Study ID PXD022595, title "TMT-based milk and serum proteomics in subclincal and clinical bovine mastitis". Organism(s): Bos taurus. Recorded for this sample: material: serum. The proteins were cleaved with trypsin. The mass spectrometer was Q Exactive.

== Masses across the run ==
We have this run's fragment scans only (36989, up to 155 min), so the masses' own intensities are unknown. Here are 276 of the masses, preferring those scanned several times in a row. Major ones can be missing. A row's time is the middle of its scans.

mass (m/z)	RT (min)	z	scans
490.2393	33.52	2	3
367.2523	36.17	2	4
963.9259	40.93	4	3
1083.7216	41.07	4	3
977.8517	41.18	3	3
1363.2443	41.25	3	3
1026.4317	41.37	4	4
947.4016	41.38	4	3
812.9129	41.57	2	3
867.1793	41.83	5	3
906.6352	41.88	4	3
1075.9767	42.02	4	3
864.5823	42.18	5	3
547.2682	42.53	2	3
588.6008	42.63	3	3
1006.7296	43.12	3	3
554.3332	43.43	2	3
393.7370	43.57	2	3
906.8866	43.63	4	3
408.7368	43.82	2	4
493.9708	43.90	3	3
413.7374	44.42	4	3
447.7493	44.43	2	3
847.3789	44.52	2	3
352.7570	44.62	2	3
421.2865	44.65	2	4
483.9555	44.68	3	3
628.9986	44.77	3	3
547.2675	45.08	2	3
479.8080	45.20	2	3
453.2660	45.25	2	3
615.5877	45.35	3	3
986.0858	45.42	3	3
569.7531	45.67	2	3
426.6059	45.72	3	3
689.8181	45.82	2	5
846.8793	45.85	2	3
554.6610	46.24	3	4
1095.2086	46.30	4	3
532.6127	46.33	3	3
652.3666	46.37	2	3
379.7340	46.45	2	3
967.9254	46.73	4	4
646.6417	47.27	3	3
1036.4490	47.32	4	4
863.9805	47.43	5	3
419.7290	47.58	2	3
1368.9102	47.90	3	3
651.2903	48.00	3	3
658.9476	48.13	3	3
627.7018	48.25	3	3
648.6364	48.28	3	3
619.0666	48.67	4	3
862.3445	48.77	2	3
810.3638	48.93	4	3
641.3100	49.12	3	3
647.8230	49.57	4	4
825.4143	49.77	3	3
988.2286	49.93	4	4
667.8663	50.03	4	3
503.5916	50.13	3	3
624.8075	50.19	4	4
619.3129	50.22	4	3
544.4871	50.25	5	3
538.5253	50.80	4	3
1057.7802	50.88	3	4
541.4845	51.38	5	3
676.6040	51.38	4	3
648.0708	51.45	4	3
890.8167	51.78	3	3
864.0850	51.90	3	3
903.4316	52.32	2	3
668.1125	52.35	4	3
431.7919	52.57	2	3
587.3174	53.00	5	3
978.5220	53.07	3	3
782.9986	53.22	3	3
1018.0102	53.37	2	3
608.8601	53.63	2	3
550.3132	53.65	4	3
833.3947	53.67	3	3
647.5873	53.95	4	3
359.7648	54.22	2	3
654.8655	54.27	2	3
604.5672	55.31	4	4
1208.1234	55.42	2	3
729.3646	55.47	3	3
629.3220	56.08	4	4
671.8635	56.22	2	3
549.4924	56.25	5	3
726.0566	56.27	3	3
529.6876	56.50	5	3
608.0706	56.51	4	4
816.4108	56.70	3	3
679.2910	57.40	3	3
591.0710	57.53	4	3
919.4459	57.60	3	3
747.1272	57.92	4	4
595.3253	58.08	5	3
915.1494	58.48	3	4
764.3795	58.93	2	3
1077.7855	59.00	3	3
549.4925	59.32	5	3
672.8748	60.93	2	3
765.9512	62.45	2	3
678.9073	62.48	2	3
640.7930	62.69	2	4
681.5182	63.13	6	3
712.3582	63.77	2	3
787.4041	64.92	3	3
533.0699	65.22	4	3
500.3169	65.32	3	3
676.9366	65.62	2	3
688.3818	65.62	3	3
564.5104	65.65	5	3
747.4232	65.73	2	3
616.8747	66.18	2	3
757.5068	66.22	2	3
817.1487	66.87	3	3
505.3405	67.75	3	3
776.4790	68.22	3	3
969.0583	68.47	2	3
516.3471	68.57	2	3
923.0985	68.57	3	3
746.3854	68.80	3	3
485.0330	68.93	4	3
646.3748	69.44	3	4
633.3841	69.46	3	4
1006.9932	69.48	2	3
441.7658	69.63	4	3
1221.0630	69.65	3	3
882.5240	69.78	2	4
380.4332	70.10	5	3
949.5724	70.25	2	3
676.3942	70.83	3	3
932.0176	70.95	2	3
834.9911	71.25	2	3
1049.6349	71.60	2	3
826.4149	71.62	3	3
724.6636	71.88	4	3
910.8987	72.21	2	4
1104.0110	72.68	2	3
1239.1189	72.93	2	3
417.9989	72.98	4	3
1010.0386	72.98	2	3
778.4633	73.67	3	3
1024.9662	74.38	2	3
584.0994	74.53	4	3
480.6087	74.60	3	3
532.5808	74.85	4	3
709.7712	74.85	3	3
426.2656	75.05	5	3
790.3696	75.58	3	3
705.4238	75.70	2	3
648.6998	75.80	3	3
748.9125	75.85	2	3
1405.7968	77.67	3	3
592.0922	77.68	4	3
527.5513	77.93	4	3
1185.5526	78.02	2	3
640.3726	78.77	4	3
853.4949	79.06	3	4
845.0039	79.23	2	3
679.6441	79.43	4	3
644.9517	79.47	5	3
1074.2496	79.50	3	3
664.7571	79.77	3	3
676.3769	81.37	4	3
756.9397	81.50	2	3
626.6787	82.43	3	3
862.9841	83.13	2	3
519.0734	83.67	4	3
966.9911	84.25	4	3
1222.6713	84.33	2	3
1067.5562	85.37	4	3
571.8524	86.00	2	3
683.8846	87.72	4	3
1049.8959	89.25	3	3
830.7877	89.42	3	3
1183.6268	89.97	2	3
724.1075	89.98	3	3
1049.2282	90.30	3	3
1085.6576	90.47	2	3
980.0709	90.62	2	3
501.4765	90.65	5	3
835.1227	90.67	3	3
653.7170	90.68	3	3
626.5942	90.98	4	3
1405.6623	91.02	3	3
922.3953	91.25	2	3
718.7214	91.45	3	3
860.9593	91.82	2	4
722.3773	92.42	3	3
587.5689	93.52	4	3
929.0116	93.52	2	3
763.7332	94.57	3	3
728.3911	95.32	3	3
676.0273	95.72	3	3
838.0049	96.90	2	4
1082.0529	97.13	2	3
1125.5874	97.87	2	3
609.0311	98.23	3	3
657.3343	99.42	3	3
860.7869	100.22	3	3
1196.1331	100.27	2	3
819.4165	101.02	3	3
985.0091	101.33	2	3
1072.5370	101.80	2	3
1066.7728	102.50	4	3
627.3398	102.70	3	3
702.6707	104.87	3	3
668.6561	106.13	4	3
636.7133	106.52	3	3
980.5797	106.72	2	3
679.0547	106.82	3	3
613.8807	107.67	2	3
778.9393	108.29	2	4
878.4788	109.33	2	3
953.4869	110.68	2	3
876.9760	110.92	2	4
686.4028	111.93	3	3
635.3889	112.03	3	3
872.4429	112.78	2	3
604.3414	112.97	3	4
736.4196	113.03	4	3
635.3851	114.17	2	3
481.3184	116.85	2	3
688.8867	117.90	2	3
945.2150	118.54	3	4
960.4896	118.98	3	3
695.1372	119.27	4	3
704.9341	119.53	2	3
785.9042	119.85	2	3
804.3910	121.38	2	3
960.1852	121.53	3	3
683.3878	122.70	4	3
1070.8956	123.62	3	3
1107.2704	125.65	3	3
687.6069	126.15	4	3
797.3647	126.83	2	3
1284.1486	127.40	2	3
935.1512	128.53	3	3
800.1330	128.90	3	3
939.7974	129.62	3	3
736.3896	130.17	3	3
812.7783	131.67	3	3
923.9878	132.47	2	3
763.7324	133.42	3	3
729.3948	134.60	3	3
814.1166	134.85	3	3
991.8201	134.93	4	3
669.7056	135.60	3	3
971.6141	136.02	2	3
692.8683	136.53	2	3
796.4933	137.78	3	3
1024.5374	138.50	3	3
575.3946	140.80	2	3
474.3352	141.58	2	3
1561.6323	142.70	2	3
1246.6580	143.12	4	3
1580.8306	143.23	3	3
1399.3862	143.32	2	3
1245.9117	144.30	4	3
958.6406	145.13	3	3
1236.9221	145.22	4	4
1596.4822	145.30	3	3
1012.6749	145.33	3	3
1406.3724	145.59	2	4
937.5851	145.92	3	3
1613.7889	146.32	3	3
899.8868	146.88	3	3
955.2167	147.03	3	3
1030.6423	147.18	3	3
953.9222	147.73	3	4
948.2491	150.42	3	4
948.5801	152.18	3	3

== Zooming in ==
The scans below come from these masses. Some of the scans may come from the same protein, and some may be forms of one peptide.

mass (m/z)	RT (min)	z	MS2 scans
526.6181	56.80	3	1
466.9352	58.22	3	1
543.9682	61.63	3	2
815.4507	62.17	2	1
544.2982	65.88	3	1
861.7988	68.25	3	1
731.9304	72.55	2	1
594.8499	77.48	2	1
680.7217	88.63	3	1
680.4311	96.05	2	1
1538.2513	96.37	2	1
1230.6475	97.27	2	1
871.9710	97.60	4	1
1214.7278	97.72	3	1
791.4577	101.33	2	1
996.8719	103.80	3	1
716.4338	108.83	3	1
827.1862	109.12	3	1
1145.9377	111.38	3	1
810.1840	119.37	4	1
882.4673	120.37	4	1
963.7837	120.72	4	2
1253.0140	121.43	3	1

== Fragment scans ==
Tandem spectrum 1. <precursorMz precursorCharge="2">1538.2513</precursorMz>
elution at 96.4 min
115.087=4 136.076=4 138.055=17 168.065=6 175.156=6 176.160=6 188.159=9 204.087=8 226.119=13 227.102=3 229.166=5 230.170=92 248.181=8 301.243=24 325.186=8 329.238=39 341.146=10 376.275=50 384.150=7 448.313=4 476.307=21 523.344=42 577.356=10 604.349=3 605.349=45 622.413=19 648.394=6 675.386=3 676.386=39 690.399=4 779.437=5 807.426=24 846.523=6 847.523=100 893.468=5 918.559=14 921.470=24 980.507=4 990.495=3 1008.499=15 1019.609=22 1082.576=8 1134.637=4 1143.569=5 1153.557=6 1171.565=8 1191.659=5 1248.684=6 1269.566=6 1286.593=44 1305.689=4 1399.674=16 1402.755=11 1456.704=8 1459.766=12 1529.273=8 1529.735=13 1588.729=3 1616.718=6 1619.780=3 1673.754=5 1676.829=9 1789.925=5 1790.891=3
Peaks accounted for: y(1)+ (376.275), y(2)+ (523.344), y(3)+ (622.413), y(5)+ (847.523), y(6)+ (918.559), y(7)+ (1019.609), y(8)+ (1134.637), y(9)+ (1191.659), y(10)+ (1248.684), y(11)+ (1305.689), y(12)+ (1402.755), y(13)+ (1459.766), y(15)+ (1676.829), y(16)+ (1789.925), b(1)+ (329.238), b(2)+ (476.307), b(3)+ (605.349), b(4)+ (676.386), b(5)+ (807.426), b(6)+ (921.470), b(7)+ (1008.499), b(8)+ (1171.565), b(9)+ (1286.593), b(10)+ (1399.674), b(11)+ (1456.704), b(12)+ (1616.718), b(13)+ (1673.754), b(7)-H2O+ (990.495), b(8)-H2O+ (1153.557), b(9)-NH3+ (1269.566), a(1)+ (301.243), a(2)+ (448.313), a(3)+ (577.356), a(4)+ (648.394), a(5)+ (779.437), a(7)+ (980.507), a(8)+ (1143.569), a(12)+ (1588.729), parent-NH3++ (1529.735), int. PQ (226.119), int. PQV (325.186), int. PGGGD (384.150), immonium Y (136.076), tag ion (230.170)
Proposed sequence: (+229.16)-VFEAMNSYDLGC(+57.02)GPGGGDTAPQVFK(+229.16)
Confidence: high
Source protein: Complement C4 (C4, P01030)

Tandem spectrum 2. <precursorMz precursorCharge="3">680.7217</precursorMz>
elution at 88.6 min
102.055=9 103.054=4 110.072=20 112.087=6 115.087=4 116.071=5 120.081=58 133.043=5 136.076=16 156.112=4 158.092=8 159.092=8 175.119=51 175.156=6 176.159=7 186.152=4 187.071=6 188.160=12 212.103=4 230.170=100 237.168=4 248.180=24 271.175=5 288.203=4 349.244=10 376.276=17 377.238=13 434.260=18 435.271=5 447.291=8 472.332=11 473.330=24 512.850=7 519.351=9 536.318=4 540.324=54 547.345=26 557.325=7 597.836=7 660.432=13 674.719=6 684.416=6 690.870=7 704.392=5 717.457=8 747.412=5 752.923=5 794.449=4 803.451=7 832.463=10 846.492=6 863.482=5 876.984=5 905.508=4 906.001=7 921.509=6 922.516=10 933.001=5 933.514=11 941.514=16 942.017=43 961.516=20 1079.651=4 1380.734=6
Peaks accounted for: y(1)+ (175.119), y(2)+ (288.203), y(3)+ (435.271), y(4)+ (536.318), y(5)++ (447.291), y(7)+ (1079.651), y(7)++ (540.324), y(8)++ (597.836), y(10)+ (1380.734), y(10)++ (690.870), y(11)++ (747.412), y(13)++ (832.463), b(1)+ (377.238), b(2)+ (434.260), b(3)+ (547.345), b(4)+ (660.432), b(5)+ (717.457), b(6)+ (846.492), b(7)+ (961.516), b(10)++ (752.923), b(11)++ (803.451), b(12)++ (876.984), y(1)-NH3+ (158.092), y(2)-NH3+ (271.175), b(11)-H2O++ (794.449), a(1)+ (349.244), a(3)+ (519.351), parent-H2O+++ (674.719), int. GE (187.071), immonium E (102.055), immonium R-NH3 (112.087), immonium F (120.081), tag ion (230.170)
Proposed sequence: (+229.16)-FGLLGEDGEK(+229.16)TFLR
Confidence: high
Source protein: Complement C4 (C4, P01030)

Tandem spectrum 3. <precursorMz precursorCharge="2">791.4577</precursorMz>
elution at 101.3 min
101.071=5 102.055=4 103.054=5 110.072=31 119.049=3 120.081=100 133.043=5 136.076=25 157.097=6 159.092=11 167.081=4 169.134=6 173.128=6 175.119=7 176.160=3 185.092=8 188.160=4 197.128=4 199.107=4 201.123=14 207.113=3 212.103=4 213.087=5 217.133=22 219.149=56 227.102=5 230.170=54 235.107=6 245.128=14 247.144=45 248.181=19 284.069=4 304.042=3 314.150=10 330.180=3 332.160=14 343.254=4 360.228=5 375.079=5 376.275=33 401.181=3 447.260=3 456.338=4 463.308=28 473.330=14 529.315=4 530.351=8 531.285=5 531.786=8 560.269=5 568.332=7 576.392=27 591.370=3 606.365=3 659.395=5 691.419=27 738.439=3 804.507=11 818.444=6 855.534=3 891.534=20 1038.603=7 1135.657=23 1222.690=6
Peaks accounted for: y(1)+ (376.275), y(2)+ (463.308), y(3)+ (576.392), y(4)+ (691.419), y(5)+ (804.507), y(6)+ (891.534), y(7)+ (1038.603), y(8)+ (1135.657), y(8)++ (568.332), y(9)+ (1222.690), b(2)+ (247.144), b(3)+ (360.228), b(4)+ (447.260), a(2)+ (219.149), int. SP-CO (157.097), int. SP-H2O (167.081), int. LS-CO (173.128), int. SP (185.092), int. LS (201.123), int. FS-CO (207.113), int. PF-CO (217.133), int. FS (235.107), int. PF (245.128), int. SPF-H2O (314.150), int. SPF (332.160), int. PFSLD (560.269), immonium F (120.081), tag ion (230.170)
Proposed sequence: FVLSPFSLDLSK(+229.16)
Confidence: high
Source protein: a variant or close relative of Complement C4 (C4, P01030)

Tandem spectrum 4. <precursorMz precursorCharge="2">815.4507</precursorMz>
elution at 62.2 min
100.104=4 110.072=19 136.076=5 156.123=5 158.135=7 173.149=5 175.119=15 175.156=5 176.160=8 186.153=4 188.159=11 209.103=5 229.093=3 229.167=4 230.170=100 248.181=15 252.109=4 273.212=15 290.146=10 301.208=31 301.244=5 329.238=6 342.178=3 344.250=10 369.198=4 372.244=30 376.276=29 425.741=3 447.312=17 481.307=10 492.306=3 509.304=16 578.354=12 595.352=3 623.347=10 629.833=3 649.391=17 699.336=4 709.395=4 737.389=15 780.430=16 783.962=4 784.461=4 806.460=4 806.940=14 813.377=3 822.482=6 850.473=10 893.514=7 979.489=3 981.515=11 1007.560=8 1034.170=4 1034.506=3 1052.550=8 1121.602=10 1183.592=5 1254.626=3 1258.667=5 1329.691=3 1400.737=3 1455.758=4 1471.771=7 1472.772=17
Peaks accounted for: y(1)+ (376.276), y(2)+ (447.312), y(3)+ (578.354), y(4)+ (649.391), y(5)+ (780.430), y(6)+ (893.514), y(7)+ (1007.560), y(8)+ (1121.602), y(9)+ (1258.667), y(9)++ (629.833), y(10)+ (1329.691), b(1)+ (301.208), b(2)+ (372.244), b(3)+ (509.304), b(4)+ (623.347), b(5)+ (737.389), b(5)++ (369.198), b(6)+ (850.473), b(6)++ (425.741), b(7)+ (981.515), b(8)+ (1052.550), b(9)+ (1183.592), b(10)+ (1254.626), a(1)+ (273.212), a(2)+ (344.250), a(3)+ (481.307), a(4)+ (595.352), a(5)+ (709.395), a(6)+ (822.482), parent-NH3++ (806.940), int. AH (209.103), int. NN (229.093), int. HN (252.109), int. NNL (342.178), immonium H (110.072), tag ion (230.170)
Proposed sequence: (+229.16)-AAHNNLMAMAK(+229.16)
Confidence: high
Source protein: a variant or close relative of Complement C4 (C4, P01030)

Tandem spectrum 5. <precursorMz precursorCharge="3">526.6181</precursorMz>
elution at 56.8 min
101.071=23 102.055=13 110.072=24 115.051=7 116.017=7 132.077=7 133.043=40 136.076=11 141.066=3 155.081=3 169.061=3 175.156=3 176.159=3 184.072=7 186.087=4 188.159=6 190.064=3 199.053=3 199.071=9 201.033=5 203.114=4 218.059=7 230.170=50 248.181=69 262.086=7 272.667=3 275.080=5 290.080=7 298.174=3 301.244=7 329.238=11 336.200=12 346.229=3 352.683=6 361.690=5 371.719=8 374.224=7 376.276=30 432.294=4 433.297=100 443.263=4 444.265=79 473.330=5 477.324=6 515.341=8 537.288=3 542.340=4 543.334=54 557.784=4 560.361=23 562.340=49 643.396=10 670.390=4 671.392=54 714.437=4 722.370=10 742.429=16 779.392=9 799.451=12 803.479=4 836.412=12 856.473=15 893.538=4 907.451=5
Peaks accounted for: y(1)+ (376.276), y(2)+ (433.297), y(3)+ (562.340), y(4)+ (722.370), y(4)++ (361.690), y(5)+ (779.392), y(6)+ (836.412), y(7)+ (907.451), b(1)+ (329.238), b(2)+ (444.265), b(3)+ (543.334), b(4)+ (671.392), b(5)+ (742.429), b(6)+ (799.451), b(7)+ (856.473), y(3)-H2O++ (272.667), y(4)-H2O++ (352.683), a(1)+ (301.244), a(3)+ (515.341), a(4)+ (643.396), a(5)+ (714.437), int. GG (115.051), int. AGG (186.087), int. GC(+57.02)-CO (190.064), int. GC(+57.02) (218.059), int. C(+57.02)E-CO (262.086), int. GGC(+57.02) (275.080), int. C(+57.02)E (290.080), immonium Q (101.071), immonium E (102.055), immonium C(cam) (133.043), tag ion (230.170)
Proposed sequence: (+229.16)-VDVQAGGC(+57.02)EGK(+229.16)
Confidence: high
Source protein: Complement C4 (C4, P01030)

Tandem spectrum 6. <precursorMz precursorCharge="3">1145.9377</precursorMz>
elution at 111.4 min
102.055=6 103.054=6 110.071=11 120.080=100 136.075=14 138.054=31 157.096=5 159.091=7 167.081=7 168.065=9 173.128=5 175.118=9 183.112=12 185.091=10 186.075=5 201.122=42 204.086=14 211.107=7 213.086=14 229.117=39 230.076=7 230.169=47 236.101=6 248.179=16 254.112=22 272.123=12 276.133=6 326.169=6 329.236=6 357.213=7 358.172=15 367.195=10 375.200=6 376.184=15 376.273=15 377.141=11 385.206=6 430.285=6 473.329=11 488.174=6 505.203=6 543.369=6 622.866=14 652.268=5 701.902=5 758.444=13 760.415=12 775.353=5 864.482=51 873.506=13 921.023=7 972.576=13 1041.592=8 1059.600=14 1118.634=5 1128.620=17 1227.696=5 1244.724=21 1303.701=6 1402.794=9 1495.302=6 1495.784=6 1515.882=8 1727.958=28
Peaks accounted for: y(1)+ (175.118), y(9)+ (1244.724), y(9)++ (622.866), y(11)+ (1402.794), y(11)++ (701.902), y(12)+ (1515.882), y(12)++ (758.444), y(14)+ (1727.958), y(14)++ (864.482), y(15)++ (921.023), y(25)++ (1495.302), b(2)+ (229.117), b(3)+ (376.184), b(25)++ (1495.784), y(6)-NH3+ (972.576), y(9)-NH3+ (1227.696), b(2)-H2O+ (211.107), b(3)-H2O+ (358.172), a(1)+ (102.055), a(2)+ (201.122), int. PS-CO (157.096), int. PS-H2O (167.081), int. PS (185.091), int. PD (213.086), int. DN (230.076), int. PSS-H2O (254.112), int. PSS (272.123), int. FQ (276.133), int. IPD (326.169), int. NFL (375.200), int. DNF (377.141), int. PSSI (385.206), int. FQDN (505.203), immonium F (120.080), immonium W (159.091), tag ion (230.169)
Proposed sequence: EVFAPSSIFQDNFLIPDISAPGTWK(+229.16)ISAR
Confidence: fairly high
Source protein: a variant or close relative of Complement C4 (C4, P01030)

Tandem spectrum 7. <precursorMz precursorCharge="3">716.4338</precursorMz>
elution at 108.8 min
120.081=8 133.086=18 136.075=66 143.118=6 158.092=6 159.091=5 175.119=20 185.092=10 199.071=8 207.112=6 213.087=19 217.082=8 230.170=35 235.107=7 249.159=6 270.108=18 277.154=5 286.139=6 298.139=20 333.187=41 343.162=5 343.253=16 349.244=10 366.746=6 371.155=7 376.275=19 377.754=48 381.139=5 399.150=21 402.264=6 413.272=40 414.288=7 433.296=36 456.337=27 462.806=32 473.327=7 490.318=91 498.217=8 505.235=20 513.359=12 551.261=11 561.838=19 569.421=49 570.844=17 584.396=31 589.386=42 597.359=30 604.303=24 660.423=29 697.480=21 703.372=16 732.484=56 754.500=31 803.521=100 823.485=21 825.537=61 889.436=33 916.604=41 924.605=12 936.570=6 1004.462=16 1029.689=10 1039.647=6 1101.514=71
Peaks accounted for: y(1)+ (376.275), y(2)+ (433.296), y(3)+ (490.318), y(4)+ (589.386), y(5)+ (660.423), y(6)+ (823.485), y(7)+ (936.570), b(2)+ (414.288), b(3)+ (513.359), b(4)+ (584.396), b(5)+ (697.480), b(6)+ (754.500), b(7)+ (825.537), b(8)+ (924.605), int. AVD (286.139), int. GAVD (343.162), immonium Y (136.075), tag ion (230.170)
Proposed sequence: (+229.16)-ALVALGAVDTALYAVGGK(+229.16)
Confidence: high
Source protein: Complement C4 (C4, P01030)

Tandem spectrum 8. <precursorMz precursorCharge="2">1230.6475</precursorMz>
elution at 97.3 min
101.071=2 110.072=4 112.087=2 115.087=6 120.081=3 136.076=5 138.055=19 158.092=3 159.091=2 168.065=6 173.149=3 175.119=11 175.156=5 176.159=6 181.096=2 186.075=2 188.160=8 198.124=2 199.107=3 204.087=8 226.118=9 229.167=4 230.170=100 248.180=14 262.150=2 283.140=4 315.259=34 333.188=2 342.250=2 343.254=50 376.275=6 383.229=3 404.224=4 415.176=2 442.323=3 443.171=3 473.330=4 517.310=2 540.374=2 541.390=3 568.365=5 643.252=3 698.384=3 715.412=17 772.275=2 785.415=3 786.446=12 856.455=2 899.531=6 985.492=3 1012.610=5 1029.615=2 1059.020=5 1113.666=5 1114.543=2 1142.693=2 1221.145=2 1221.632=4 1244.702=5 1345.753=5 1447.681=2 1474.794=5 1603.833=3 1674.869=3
Peaks accounted for: y(1)+ (175.119), y(2)+ (262.150), y(3)+ (333.188), y(4)+ (404.224), y(5)+ (517.310), y(7)+ (715.412), y(8)+ (786.446), y(9)+ (899.531), y(10)+ (1012.610), y(11)+ (1113.666), b(1)+ (343.254), b(3)+ (568.365), b(5)+ (785.415), y(1)-NH3+ (158.092), y(7)-NH3+ (698.384), a(1)+ (315.259), a(3)+ (540.374), parent-H2O++ (1221.632), int. PQG (283.140), int. LAPT (383.229), int. PQGC(+57.02) (443.171), immonium Q (101.071), immonium R-NH3 (112.087), tag ion (230.170)
Proposed sequence: (+229.16)-LPQGC(+57.02)GEQTM(+15.99)TLLAPTLAASR
Confidence: high
Source protein: a variant or close relative of Complement C4 (C4, P01030)

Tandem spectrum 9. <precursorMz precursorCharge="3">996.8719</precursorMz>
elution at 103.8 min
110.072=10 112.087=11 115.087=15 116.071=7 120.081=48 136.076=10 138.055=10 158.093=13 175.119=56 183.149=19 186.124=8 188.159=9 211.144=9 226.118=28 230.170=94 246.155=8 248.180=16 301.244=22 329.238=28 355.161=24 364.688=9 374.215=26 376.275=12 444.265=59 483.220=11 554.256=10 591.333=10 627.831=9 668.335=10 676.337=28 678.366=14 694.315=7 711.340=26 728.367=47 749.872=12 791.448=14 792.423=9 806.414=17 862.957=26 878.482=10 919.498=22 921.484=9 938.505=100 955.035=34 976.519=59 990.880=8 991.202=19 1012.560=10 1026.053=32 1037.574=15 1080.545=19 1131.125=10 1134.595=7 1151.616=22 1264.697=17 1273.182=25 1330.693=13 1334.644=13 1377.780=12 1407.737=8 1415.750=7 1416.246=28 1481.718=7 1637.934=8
Peaks accounted for: y(1)+ (175.119), y(2)+ (246.155), y(3)+ (374.215), y(6)+ (728.367), y(6)++ (364.688), y(8)+ (938.505), y(9)+ (1037.574), y(10)+ (1151.616), y(11)+ (1264.697), y(12)+ (1377.780), y(14)+ (1637.934), y(16)++ (955.035), y(22)++ (1273.182), y(23)++ (1330.693), b(1)+ (329.238), b(2)+ (444.265), b(3)+ (591.333), b(4)+ (678.366), b(5)+ (791.448), b(6)+ (878.482), b(8)+ (1080.545), b(10)++ (676.337), b(11)++ (749.872), b(12)++ (806.414), b(13)++ (862.957), b(14)++ (919.498), b(15)++ (976.519), b(16)++ (1026.053), b(18)++ (1131.125), b(23)++ (1407.737), y(1)-NH3+ (158.093), y(6)-NH3+ (711.340), y(8)-NH3+ (921.484), y(10)-NH3+ (1134.595), b(10)-NH3+ (1334.644), b(11)-NH3+ (1481.718), a(1)+ (301.244), parent-NH3+++ (991.202), int. PI-CO (183.149), int. PI (211.144), int. PQ (226.118), int. PQE (355.161), int. PQEQ (483.220), int. PQEQA (554.256), immonium R-NH3 (112.087), immonium F (120.081), tag ion (230.170)
Proposed sequence: (+229.16)-VDFSLSSDRDFILLNVPIPQEQAR
Confidence: high
Source protein: a variant or close relative of Complement C4 (C4, P01030)

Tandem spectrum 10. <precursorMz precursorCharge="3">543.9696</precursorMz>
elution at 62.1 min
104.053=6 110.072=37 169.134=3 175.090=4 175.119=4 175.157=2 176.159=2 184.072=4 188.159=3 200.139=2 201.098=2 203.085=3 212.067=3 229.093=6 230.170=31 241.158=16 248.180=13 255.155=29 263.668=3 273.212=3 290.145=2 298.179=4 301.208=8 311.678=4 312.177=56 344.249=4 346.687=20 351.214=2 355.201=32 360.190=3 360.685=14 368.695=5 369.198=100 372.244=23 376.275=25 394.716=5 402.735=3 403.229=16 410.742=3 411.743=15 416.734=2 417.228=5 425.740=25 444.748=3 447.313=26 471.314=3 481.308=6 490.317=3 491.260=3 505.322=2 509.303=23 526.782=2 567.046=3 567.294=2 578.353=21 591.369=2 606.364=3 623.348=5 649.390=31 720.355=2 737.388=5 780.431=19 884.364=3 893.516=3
The same neutral mass as scan 4, at another charge and at about the same time. Recurring here: scan 4's b(5)++, b(6)++, y(1)+, y(2)+, y(3)+, y(4)+, y(5)+ and y(6)+.
Peaks accounted for: y(1)+ (376.275), y(2)+ (447.313), y(3)+ (578.353), y(4)+ (649.390), y(5)+ (780.431), y(6)+ (893.516), b(1)+ (301.208), b(2)+ (372.244), b(3)+ (509.303), b(3)++ (255.155), b(4)+ (623.348), b(4)++ (312.177), b(5)+ (737.388), b(5)++ (369.198), b(6)++ (425.740), b(7)++ (491.260), b(8)++ (526.782), b(5)-H2O++ (360.190), b(5)-NH3++ (360.685), b(6)-H2O++ (416.734), b(6)-NH3++ (417.228), a(1)+ (273.212), a(2)+ (344.249), a(3)+ (481.308), int. MA-CO (175.090), int. NN-CO (201.098), int. MA (203.085), int. NN (229.093), immonium M (104.053), immonium H (110.072), tag ion (230.170)
Proposed sequence: (+229.16)-AAHNNLMAMAK(+229.16)
Confidence: high
Source protein: a variant or close relative of Complement C4 (C4, P01030)

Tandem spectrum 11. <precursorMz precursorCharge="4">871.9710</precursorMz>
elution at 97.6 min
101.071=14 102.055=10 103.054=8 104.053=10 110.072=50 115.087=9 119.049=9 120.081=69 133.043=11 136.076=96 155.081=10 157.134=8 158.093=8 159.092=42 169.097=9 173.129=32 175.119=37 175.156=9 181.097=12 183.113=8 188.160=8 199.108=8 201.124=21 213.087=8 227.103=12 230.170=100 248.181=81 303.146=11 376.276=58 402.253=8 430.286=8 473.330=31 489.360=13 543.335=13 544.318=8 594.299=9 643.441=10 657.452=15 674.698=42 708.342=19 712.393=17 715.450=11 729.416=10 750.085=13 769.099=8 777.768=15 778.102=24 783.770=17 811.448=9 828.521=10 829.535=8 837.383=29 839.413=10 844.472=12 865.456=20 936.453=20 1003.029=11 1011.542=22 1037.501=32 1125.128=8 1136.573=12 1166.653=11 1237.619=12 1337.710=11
Peaks accounted for: y(1)+ (175.119), y(5)+ (594.299), y(6)+ (708.342), y(7)+ (837.383), y(8)+ (936.453), y(9)+ (1037.501), y(10)+ (1136.573), y(11)+ (1237.619), b(7)+ (865.456), b(15)++ (1011.542), b(15)+++ (674.698), b(16)+++ (712.393), b(17)+++ (750.085), b(18)+++ (783.770), y(1)-NH3+ (158.093), b(2)-NH3+ (303.146), b(15)-NH3++ (1003.029), immonium Q (101.071), immonium E (102.055), immonium M (104.053), immonium F (120.081), immonium Y (136.076), tag ion (230.170)
Proposed sequence: YRVFALDQK(+229.16)MRPATDILTVTVENSQGFR
Confidence: fairly high
Source protein: Complement C4 (C4, P01030)

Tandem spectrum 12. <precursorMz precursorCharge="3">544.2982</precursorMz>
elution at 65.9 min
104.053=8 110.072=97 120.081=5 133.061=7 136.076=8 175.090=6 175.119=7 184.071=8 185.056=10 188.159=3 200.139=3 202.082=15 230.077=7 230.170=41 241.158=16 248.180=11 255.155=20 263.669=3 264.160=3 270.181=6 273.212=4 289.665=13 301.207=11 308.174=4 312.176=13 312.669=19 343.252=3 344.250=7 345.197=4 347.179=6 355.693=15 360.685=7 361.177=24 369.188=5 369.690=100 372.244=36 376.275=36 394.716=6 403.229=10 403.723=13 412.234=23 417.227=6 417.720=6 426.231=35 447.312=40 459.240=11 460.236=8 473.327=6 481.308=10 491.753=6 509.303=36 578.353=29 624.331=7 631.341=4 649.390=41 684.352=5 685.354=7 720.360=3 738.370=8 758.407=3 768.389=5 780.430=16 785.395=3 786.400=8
Relative to scan 10, the neutral mass is about 0.99 Da heavier. Recurring here: that scan's b(2)+, b(3)+, b(3)++, y(1)+, y(2)+, y(3)+, y(4)+ and y(5)+. Shifted by that mass, divided by the ion's charge: that scan's b(4)+ to 624.331, b(4)++ to 312.669, b(5)+ to 738.370, b(5)++ to 369.690, b(6)++ to 426.231.
Peaks accounted for: y(1)+ (376.275), y(2)+ (447.312), y(3)+ (578.353), y(4)+ (649.390), y(5)+ (780.430), b(1)+ (301.207), b(2)+ (372.244), b(3)+ (509.303), b(3)++ (255.155), b(4)+ (624.331), b(4)++ (312.669), b(5)+ (738.370), b(5)++ (369.690), b(6)++ (426.231), b(7)++ (491.753), b(5)-H2O+ (720.360), b(5)-H2O++ (360.685), b(5)-NH3++ (361.177), b(6)-H2O++ (417.227), b(6)-NH3++ (417.720), a(1)+ (273.212), a(2)+ (344.250), a(3)+ (481.308), int. N(+0.98)N-CO (202.082), int. N(+0.98)N (230.077), immonium M (104.053), immonium H (110.072), tag ion (230.170)
Proposed sequence: (+229.16)-AAHN(+0.98)NLMAMAK(+229.16)
Confidence: fairly high
Next best: (+229.16)-AAHNN(+0.98)LMAMAK(+229.16), very low
These differ only in where the modification sits.
Source protein: a variant or close relative of Complement C4 (C4, P01030)

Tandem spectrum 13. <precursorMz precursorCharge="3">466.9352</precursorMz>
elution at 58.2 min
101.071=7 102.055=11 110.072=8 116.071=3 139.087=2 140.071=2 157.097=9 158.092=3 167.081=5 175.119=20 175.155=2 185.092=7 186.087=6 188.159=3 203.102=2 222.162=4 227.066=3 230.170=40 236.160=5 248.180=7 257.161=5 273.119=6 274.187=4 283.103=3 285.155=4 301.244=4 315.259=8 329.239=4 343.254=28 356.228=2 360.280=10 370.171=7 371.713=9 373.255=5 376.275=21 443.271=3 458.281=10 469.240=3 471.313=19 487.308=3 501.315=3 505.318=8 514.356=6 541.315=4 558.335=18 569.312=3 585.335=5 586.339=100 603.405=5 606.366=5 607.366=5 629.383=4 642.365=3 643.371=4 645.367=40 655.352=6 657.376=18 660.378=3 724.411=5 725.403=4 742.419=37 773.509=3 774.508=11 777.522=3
Peaks accounted for: y(1)+ (175.119), y(2)+ (274.187), y(3)+ (373.255), y(4)+ (501.315), y(5)+ (558.335), y(6)+ (645.367), y(7)+ (742.419), y(7)++ (371.713), b(1)+ (343.254), b(2)+ (471.313), b(3)+ (586.339), b(4)+ (657.376), y(1)-NH3+ (158.092), y(2)-NH3+ (257.161), y(3)-NH3+ (356.228), y(7)-H2O+ (724.411), b(3)-NH3+ (569.312), a(1)+ (315.259), a(4)+ (629.383), int. PS-CO (157.097), int. PS-H2O (167.081), int. PS (185.092), int. GQ (186.087), int. SGQ (273.119), int. GQV (285.155), int. PSGQ (370.171), int. PSGQV (469.240), immonium Q (101.071), tag ion (230.170)
Proposed sequence: (+229.16)-LQDAPSGQVVR
Confidence: high
Source protein: Complement C4 (C4, P01030)

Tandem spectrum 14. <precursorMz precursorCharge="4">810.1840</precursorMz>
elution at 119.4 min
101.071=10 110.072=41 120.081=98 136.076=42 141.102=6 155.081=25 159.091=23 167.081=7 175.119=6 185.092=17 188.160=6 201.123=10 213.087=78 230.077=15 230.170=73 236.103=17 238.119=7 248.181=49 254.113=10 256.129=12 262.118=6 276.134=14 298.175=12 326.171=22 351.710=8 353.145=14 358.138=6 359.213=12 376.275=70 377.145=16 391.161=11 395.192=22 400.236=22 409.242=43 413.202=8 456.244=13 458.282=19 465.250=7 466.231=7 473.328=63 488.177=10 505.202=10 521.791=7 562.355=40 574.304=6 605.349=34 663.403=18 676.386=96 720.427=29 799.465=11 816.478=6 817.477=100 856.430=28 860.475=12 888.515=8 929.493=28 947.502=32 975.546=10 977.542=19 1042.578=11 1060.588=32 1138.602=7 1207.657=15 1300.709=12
Peaks accounted for: y(1)+ (376.275), y(2)+ (562.355), y(3)+ (663.403), y(4)+ (720.427), y(5)+ (817.477), y(5)++ (409.242), y(6)+ (888.515), y(7)+ (975.546), y(10)+ (1300.709), b(1)+ (359.213), b(2)+ (458.282), b(3)+ (605.349), b(4)+ (676.386), b(6)+ (860.475), b(7)+ (947.502), b(8)+ (1060.588), b(9)+ (1207.657), y(4)-H2O++ (351.710), y(5)-H2O+ (799.465), y(5)-H2O++ (400.236), b(7)-H2O+ (929.493), b(8)-H2O+ (1042.578), int. PG (155.081), int. PS-H2O (167.081), int. PS (185.092), int. SI (201.123), int. PD (213.087), int. DN (230.077), int. APS-H2O (238.119), int. APS (256.129), int. NF (262.118), int. FQ (276.134), int. IPD (326.171), int. QDN (358.138), int. DNF (377.145), int. FQD (391.161), int. PDIS (413.202), int. FQDN (505.202), immonium Q (101.071), immonium F (120.081), immonium W (159.091), tag ion (230.170)
Proposed sequence: (+229.16)-EVFAPSSIFQDNFLIPDISAPGTWK(+229.16)
Confidence: high
Source protein: a variant or close relative of Complement C4 (C4, P01030)

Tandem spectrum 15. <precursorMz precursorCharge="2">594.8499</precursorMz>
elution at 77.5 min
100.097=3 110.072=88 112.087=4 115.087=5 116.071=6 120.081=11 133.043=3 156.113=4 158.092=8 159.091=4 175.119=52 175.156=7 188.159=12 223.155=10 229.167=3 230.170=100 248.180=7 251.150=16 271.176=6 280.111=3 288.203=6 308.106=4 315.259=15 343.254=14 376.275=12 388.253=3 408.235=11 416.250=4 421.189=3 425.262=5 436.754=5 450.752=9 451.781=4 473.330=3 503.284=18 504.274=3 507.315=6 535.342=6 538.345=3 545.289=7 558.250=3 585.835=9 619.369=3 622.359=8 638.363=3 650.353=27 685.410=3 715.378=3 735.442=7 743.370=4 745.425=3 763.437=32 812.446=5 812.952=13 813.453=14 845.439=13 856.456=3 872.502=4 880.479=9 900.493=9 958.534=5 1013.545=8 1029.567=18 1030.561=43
Peaks accounted for: y(1)+ (175.119), y(2)+ (288.203), y(3)+ (425.262), y(4)+ (538.345), y(5)+ (685.410), y(6)+ (845.439), b(1)+ (343.254), b(2)+ (503.284), b(3)+ (650.353), b(4)+ (763.437), b(5)+ (900.493), b(5)++ (450.752), y(1)-NH3+ (158.092), y(2)-NH3+ (271.176), y(3)-NH3+ (408.235), b(4)-H2O+ (745.425), a(1)+ (315.259), a(3)+ (622.359), a(4)+ (735.442), a(5)+ (872.502), parent-NH3++ (585.835), int. LH-CO (223.155), int. LH (251.150), int. C(+57.02)F-CO (280.111), int. C(+57.02)F (308.106), int. C(+57.02)FL (421.189), int. C(+57.02)FLH (558.250), immonium H (110.072), immonium R-NH3 (112.087), immonium F (120.081), immonium C(cam) (133.043), tag ion (230.170)
Proposed sequence: (+229.16)-IC(+57.02)FLHLR as its M+1 isotope
Confidence: high
Source protein: Complement C4 (C4, P01030)

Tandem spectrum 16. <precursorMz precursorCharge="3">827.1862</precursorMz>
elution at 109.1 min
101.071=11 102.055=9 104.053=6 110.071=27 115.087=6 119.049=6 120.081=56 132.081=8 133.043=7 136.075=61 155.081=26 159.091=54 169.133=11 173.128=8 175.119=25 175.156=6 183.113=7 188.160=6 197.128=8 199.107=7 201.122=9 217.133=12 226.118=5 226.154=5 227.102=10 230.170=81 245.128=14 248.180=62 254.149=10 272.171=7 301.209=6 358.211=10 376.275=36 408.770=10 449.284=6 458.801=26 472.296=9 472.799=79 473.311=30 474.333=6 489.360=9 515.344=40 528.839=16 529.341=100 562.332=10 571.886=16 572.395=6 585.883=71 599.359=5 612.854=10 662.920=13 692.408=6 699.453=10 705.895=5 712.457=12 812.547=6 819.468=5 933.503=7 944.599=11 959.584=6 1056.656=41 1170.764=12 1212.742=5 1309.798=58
Peaks accounted for: y(1)+ (175.119), y(6)+ (699.453), y(9)+ (1056.656), y(9)++ (528.839), y(11)+ (1212.742), y(12)+ (1309.798), b(3)++ (408.770), b(4)+ (944.599), b(4)++ (472.799), b(5)++ (529.341), b(6)+ (1170.764), b(6)++ (585.883), b(8)++ (662.920), b(9)++ (712.457), int. PG (155.081), int. VP-CO (169.133), int. VP (197.128), int. PF-CO (217.133), int. PF (245.128), int. PGV (254.149), int. PFL (358.211), int. PFLLQ (599.359), immonium Q (101.071), immonium F (120.081), tag ion (230.170)
Proposed sequence: (+229.16)-TK(+229.16)QQLIPGVPFLLQALVR
Confidence: high
Source protein: Complement C4 (C4, P01030)

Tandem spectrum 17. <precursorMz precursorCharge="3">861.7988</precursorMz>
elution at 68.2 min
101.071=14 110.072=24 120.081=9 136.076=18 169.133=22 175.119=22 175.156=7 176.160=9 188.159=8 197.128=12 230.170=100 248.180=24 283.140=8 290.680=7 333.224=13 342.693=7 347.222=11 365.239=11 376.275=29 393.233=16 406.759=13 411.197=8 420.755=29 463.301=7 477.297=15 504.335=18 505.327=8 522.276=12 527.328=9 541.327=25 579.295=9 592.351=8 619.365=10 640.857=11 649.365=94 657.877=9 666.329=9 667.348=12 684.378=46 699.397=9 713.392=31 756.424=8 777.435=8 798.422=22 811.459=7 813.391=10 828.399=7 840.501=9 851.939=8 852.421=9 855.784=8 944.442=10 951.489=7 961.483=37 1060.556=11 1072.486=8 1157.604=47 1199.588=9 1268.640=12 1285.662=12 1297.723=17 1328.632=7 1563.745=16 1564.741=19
Peaks accounted for: y(1)+ (175.119), y(6)+ (684.378), y(6)++ (342.693), y(7)+ (798.422), y(8)+ (961.483), y(9)+ (1060.556), y(10)+ (1157.604), y(11)+ (1285.662), b(3)++ (290.680), b(4)++ (347.222), b(5)+ (840.501), b(5)++ (420.755), b(6)++ (477.297), b(7)++ (541.327), b(9)+ (1297.723), b(9)++ (649.365), b(10)++ (713.392), b(12)++ (811.459), y(6)-NH3+ (667.348), y(11)-NH3+ (1268.640), b(9)-NH3++ (640.857), parent-NH3+++ (855.784), int. PV-CO (169.133), int. PV (197.128), int. PGQ (283.140), int. PGQQ (411.197), immonium Q (101.071), immonium H (110.072), immonium F (120.081), immonium Y (136.076), tag ion (230.170)
Proposed sequence: (+229.16)-RGHLFLQTDQPVYNPGQQVR as its M+1 isotope
Confidence: high
Source protein: a variant or close relative of Complement C4 (C4, P01030)

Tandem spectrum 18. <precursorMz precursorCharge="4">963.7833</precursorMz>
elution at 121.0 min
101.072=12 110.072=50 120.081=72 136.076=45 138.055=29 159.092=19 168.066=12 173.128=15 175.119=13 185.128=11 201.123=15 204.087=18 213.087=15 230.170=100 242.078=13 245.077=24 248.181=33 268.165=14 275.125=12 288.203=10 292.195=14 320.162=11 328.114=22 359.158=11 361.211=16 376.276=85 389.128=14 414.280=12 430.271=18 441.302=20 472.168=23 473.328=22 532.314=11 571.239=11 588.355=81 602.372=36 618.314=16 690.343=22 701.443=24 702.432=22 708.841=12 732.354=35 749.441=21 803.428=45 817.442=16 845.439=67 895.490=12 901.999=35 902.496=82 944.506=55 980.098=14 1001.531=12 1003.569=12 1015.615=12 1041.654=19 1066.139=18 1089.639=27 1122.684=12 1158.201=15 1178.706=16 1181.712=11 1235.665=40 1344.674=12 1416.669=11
Peaks accounted for: y(1)+ (376.276), y(3)+ (602.372), y(4)+ (749.441), b(5)+ (690.343), b(6)+ (803.428), b(7)+ (902.496), int. TAF (320.162), int. VGSD (359.158), int. GSDE (389.128), immonium Q (101.072), immonium H (110.072), immonium F (120.081), tag ion (230.170)
Proposed sequence: (+229.16)-SMQGGLVGSDETVALTAFVVIALHHGLAVFPEK(+229.16)
Confidence: fairly high
Source protein: a variant or close relative of Complement C4 (C4, P01030)

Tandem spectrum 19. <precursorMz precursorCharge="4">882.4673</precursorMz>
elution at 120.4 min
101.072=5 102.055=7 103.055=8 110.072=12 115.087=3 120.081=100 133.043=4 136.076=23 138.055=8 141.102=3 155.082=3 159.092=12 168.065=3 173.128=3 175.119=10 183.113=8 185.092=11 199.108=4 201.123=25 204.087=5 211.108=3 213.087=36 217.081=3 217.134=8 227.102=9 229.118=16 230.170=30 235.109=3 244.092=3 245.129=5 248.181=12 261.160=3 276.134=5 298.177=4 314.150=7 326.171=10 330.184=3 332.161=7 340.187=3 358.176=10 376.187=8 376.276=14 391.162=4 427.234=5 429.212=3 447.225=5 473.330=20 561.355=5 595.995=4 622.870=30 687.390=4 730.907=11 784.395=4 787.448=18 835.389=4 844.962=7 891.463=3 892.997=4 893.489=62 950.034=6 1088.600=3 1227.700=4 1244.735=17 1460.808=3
Peaks accounted for: y(1)+ (175.119), y(9)+ (1244.735), y(9)++ (622.870), y(10)++ (687.390), y(11)+ (1460.808), y(11)++ (730.907), y(12)++ (787.448), y(13)++ (844.962), y(14)++ (893.489), y(14)+++ (595.995), y(15)++ (950.034), b(2)+ (229.118), b(3)+ (376.187), b(4)+ (447.225), b(8)+ (891.463), y(9)-NH3+ (1227.700), b(2)-H2O+ (211.108), b(3)-H2O+ (358.176), b(4)-H2O+ (429.212), a(1)+ (102.055), a(2)+ (201.123), int. PG (155.082), int. PD-CO (185.092), int. EP-CO (199.108), int. PD (213.087), int. SE (217.081), int. PF-CO (217.134), int. EP (227.102), int. FS (235.109), int. QD (244.092), int. PF (245.129), int. IF (261.160), int. FQ (276.134), int. PFS-H2O (314.150), int. IPD (326.171), int. PFS (332.161), int. FQD (391.162), immonium Q (101.072), immonium F (120.081), immonium W (159.092), tag ion (230.170)
Proposed sequence: EVFAPFSIFQDSFLIPDISEPGTWK(+229.16)ISAR
Confidence: fairly high
Source protein: Complement C4 (C4, P01030)

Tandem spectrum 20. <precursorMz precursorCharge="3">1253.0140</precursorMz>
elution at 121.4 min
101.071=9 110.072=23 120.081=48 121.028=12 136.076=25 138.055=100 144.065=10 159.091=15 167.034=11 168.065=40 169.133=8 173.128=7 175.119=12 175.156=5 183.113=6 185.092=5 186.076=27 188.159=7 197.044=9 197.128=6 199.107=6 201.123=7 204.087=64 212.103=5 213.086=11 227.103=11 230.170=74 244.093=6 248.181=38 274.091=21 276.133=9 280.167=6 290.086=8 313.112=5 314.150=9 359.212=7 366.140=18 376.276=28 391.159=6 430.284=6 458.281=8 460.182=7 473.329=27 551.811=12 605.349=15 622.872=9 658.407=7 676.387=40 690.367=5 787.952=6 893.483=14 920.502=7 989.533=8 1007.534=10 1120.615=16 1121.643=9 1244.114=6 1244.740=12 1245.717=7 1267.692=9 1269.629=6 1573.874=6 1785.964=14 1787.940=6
Peaks accounted for: y(1)+ (175.119), y(9)+ (1244.740), y(9)++ (622.872), y(12)+ (1573.874), y(14)+ (1785.964), y(14)++ (893.483), b(1)+ (359.212), b(2)+ (458.281), b(3)+ (605.349), b(4)+ (676.387), b(6)+ (920.502), b(7)+ (1007.534), b(8)+ (1120.615), b(9)+ (1267.692), b(7)-H2O+ (989.533), a(2)+ (430.284), int. FQD (391.159), immonium Q (101.071), immonium F (120.081), immonium W (159.091), tag ion (230.170)
Proposed sequence: (+229.16)-EVFAPFSIFQDSFLIPDISEPGTWK(+229.16)ISAR as its M+1 isotope
Confidence: fairly high
Source protein: Complement C4 (C4, P01030)

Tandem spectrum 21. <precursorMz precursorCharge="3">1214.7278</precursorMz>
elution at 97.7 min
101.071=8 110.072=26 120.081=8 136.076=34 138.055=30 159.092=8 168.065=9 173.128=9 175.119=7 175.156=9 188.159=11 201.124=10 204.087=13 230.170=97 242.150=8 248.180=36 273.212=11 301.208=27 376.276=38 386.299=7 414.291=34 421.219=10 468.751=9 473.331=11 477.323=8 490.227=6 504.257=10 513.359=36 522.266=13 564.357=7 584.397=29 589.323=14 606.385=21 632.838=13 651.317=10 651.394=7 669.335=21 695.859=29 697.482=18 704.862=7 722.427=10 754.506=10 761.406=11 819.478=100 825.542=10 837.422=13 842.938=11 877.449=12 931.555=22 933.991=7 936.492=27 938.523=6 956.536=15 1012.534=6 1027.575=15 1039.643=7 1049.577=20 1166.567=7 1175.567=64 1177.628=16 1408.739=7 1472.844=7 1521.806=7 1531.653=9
Peaks accounted for: y(1)+ (376.276), y(3)+ (606.385), y(6)+ (931.555), y(22)++ (1472.844), b(1)+ (301.208), b(2)+ (414.291), b(3)+ (513.359), b(4)+ (584.397), b(5)+ (697.482), b(6)+ (754.506), b(7)+ (825.542), b(9)+ (1039.643), a(1)+ (273.212), a(2)+ (386.299), int. ALG (242.150), immonium H (110.072), immonium Y (136.076), tag ion (230.170)
Proposed sequence: (+229.16)-ALVALGAVDTALYAVGGK(+229.16)SHK(+229.16)PLDMVK(+229.16) as its M+1 isotope
Confidence: fairly high
Source protein: Complement C4 (C4, P01030)

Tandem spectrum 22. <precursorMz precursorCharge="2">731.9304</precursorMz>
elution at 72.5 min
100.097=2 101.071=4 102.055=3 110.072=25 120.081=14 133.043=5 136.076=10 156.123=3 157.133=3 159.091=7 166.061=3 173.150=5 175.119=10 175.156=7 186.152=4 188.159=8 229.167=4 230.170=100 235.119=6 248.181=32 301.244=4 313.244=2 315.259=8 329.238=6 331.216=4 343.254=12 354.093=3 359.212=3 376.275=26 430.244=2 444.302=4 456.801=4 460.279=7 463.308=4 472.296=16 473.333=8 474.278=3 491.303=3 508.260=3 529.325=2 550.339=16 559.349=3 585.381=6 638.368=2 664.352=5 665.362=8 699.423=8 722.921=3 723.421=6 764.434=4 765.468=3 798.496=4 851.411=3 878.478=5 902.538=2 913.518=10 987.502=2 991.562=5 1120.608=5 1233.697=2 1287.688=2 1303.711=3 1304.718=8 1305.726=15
Peaks accounted for: y(1)+ (376.275), y(2)+ (463.308), y(3)+ (550.339), y(4)+ (665.362), y(5)+ (764.434), y(6)+ (878.478), y(7)+ (991.562), y(8)+ (1120.608), b(1)+ (343.254), b(2)+ (472.296), b(3)+ (585.381), b(4)+ (699.423), b(5)+ (798.496), b(6)+ (913.518), a(1)+ (315.259), a(2)+ (444.302), parent-H2O++ (722.921), parent-NH3++ (723.421), immonium E (102.055), tag ion (230.170)
Proposed sequence: (+229.16)-LELNVDSSK(+229.16)
Confidence: high
Source protein: Complement C4 (C4, P01030)

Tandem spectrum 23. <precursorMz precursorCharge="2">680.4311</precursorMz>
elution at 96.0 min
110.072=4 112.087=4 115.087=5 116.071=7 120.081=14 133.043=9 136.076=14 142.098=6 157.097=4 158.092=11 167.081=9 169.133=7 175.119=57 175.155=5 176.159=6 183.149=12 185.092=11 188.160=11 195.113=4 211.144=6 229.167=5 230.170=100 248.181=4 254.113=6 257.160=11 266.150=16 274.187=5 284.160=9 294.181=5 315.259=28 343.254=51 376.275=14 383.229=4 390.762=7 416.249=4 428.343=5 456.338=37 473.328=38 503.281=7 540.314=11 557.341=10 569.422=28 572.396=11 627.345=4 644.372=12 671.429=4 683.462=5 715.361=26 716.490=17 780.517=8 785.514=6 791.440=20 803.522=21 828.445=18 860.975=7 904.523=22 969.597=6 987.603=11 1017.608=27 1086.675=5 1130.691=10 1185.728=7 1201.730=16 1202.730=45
Peaks accounted for: y(1)+ (175.119), y(2)+ (274.187), y(5)+ (557.341), y(6)+ (644.372), y(7)+ (791.440), y(8)+ (904.523), y(9)+ (1017.608), b(1)+ (343.254), b(2)+ (456.338), b(3)+ (569.422), b(4)+ (716.490), b(5)+ (803.522), b(7)+ (987.603), b(8)+ (1086.675), y(1)-NH3+ (158.092), y(2)-NH3+ (257.160), y(5)-NH3+ (540.314), y(6)-NH3+ (627.345), b(5)-H2O+ (785.514), b(7)-H2O+ (969.597), a(1)+ (315.259), a(2)+ (428.343), parent-H2O++ (671.429), int. SP-CO (157.097), int. SP-H2O (167.081), int. SP (185.092), int. PSV-H2O (266.150), int. PSV (284.160), int. PSVV (383.229), immonium R-NH3 (112.087), immonium F (120.081), tag ion (230.170)
Proposed sequence: (+229.16)-LLLFSPSVVR
Confidence: high
Source protein: Complement C4 (C4, P01030)

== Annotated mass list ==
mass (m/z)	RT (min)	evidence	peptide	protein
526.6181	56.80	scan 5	(+229.16)-VDVQAGGC(+57.02)EGK(+229.16)	C4
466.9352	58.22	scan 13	(+229.16)-LQDAPSGQVVR	C4
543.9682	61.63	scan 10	(+229.16)-AAHNNLMAMAK(+229.16)	a variant or close relative of C4
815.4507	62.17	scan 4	(+229.16)-AAHNNLMAMAK(+229.16)	a variant or close relative of C4
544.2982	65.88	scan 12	(+229.16)-AAHN(+0.98)NLMAMAK(+229.16) (site uncertain)	a variant or close relative of C4
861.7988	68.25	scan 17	(+229.16)-RGHLFLQTDQPVYNPGQQVR as its M+1 isotope	a variant or close relative of C4
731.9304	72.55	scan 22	(+229.16)-LELNVDSSK(+229.16)	C4
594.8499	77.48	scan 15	(+229.16)-IC(+57.02)FLHLR as its M+1 isotope	C4
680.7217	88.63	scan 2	(+229.16)-FGLLGEDGEK(+229.16)TFLR	C4
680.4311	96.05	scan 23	(+229.16)-LLLFSPSVVR	C4
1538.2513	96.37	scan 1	(+229.16)-VFEAMNSYDLGC(+57.02)GPGGGDTAPQVFK(+229.16)	C4
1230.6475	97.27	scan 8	(+229.16)-LPQGC(+57.02)GEQTM(+15.99)TLLAPTLAASR	a variant or close relative of C4
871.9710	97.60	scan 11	YRVFALDQK(+229.16)MRPATDILTVTVENSQGFR	C4
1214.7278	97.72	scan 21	(+229.16)-ALVALGAVDTALYAVGGK(+229.16)SHK(+229.16)PLDMVK(+229.16) as its M+1 isotope	C4
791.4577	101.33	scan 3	FVLSPFSLDLSK(+229.16)	a variant or close relative of C4
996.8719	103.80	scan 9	(+229.16)-VDFSLSSDRDFILLNVPIPQEQAR	a variant or close relative of C4
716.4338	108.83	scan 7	(+229.16)-ALVALGAVDTALYAVGGK(+229.16)	C4
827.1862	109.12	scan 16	(+229.16)-TK(+229.16)QQLIPGVPFLLQALVR	C4
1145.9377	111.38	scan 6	EVFAPSSIFQDNFLIPDISAPGTWK(+229.16)ISAR	a variant or close relative of C4
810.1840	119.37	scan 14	(+229.16)-EVFAPSSIFQDNFLIPDISAPGTWK(+229.16)	a variant or close relative of C4
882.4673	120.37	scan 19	EVFAPFSIFQDSFLIPDISEPGTWK(+229.16)ISAR	C4
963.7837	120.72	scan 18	(+229.16)-SMQGGLVGSDETVALTAFVVIALHHGLAVFPEK(+229.16)	a variant or close relative of C4
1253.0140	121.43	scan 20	(+229.16)-EVFAPFSIFQDSFLIPDISEPGTWK(+229.16)ISAR as its M+1 isotope	C4

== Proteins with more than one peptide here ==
- Scans 1, 2, 3, 4, 5, 6, 7, 8, 9, 10, 11, 12, 13, 14, 15, 16, 17, 18, 19, 20, 21, 22 and 23: 20 peptides of Complement C4 (C4, P01030) or of its close relatives.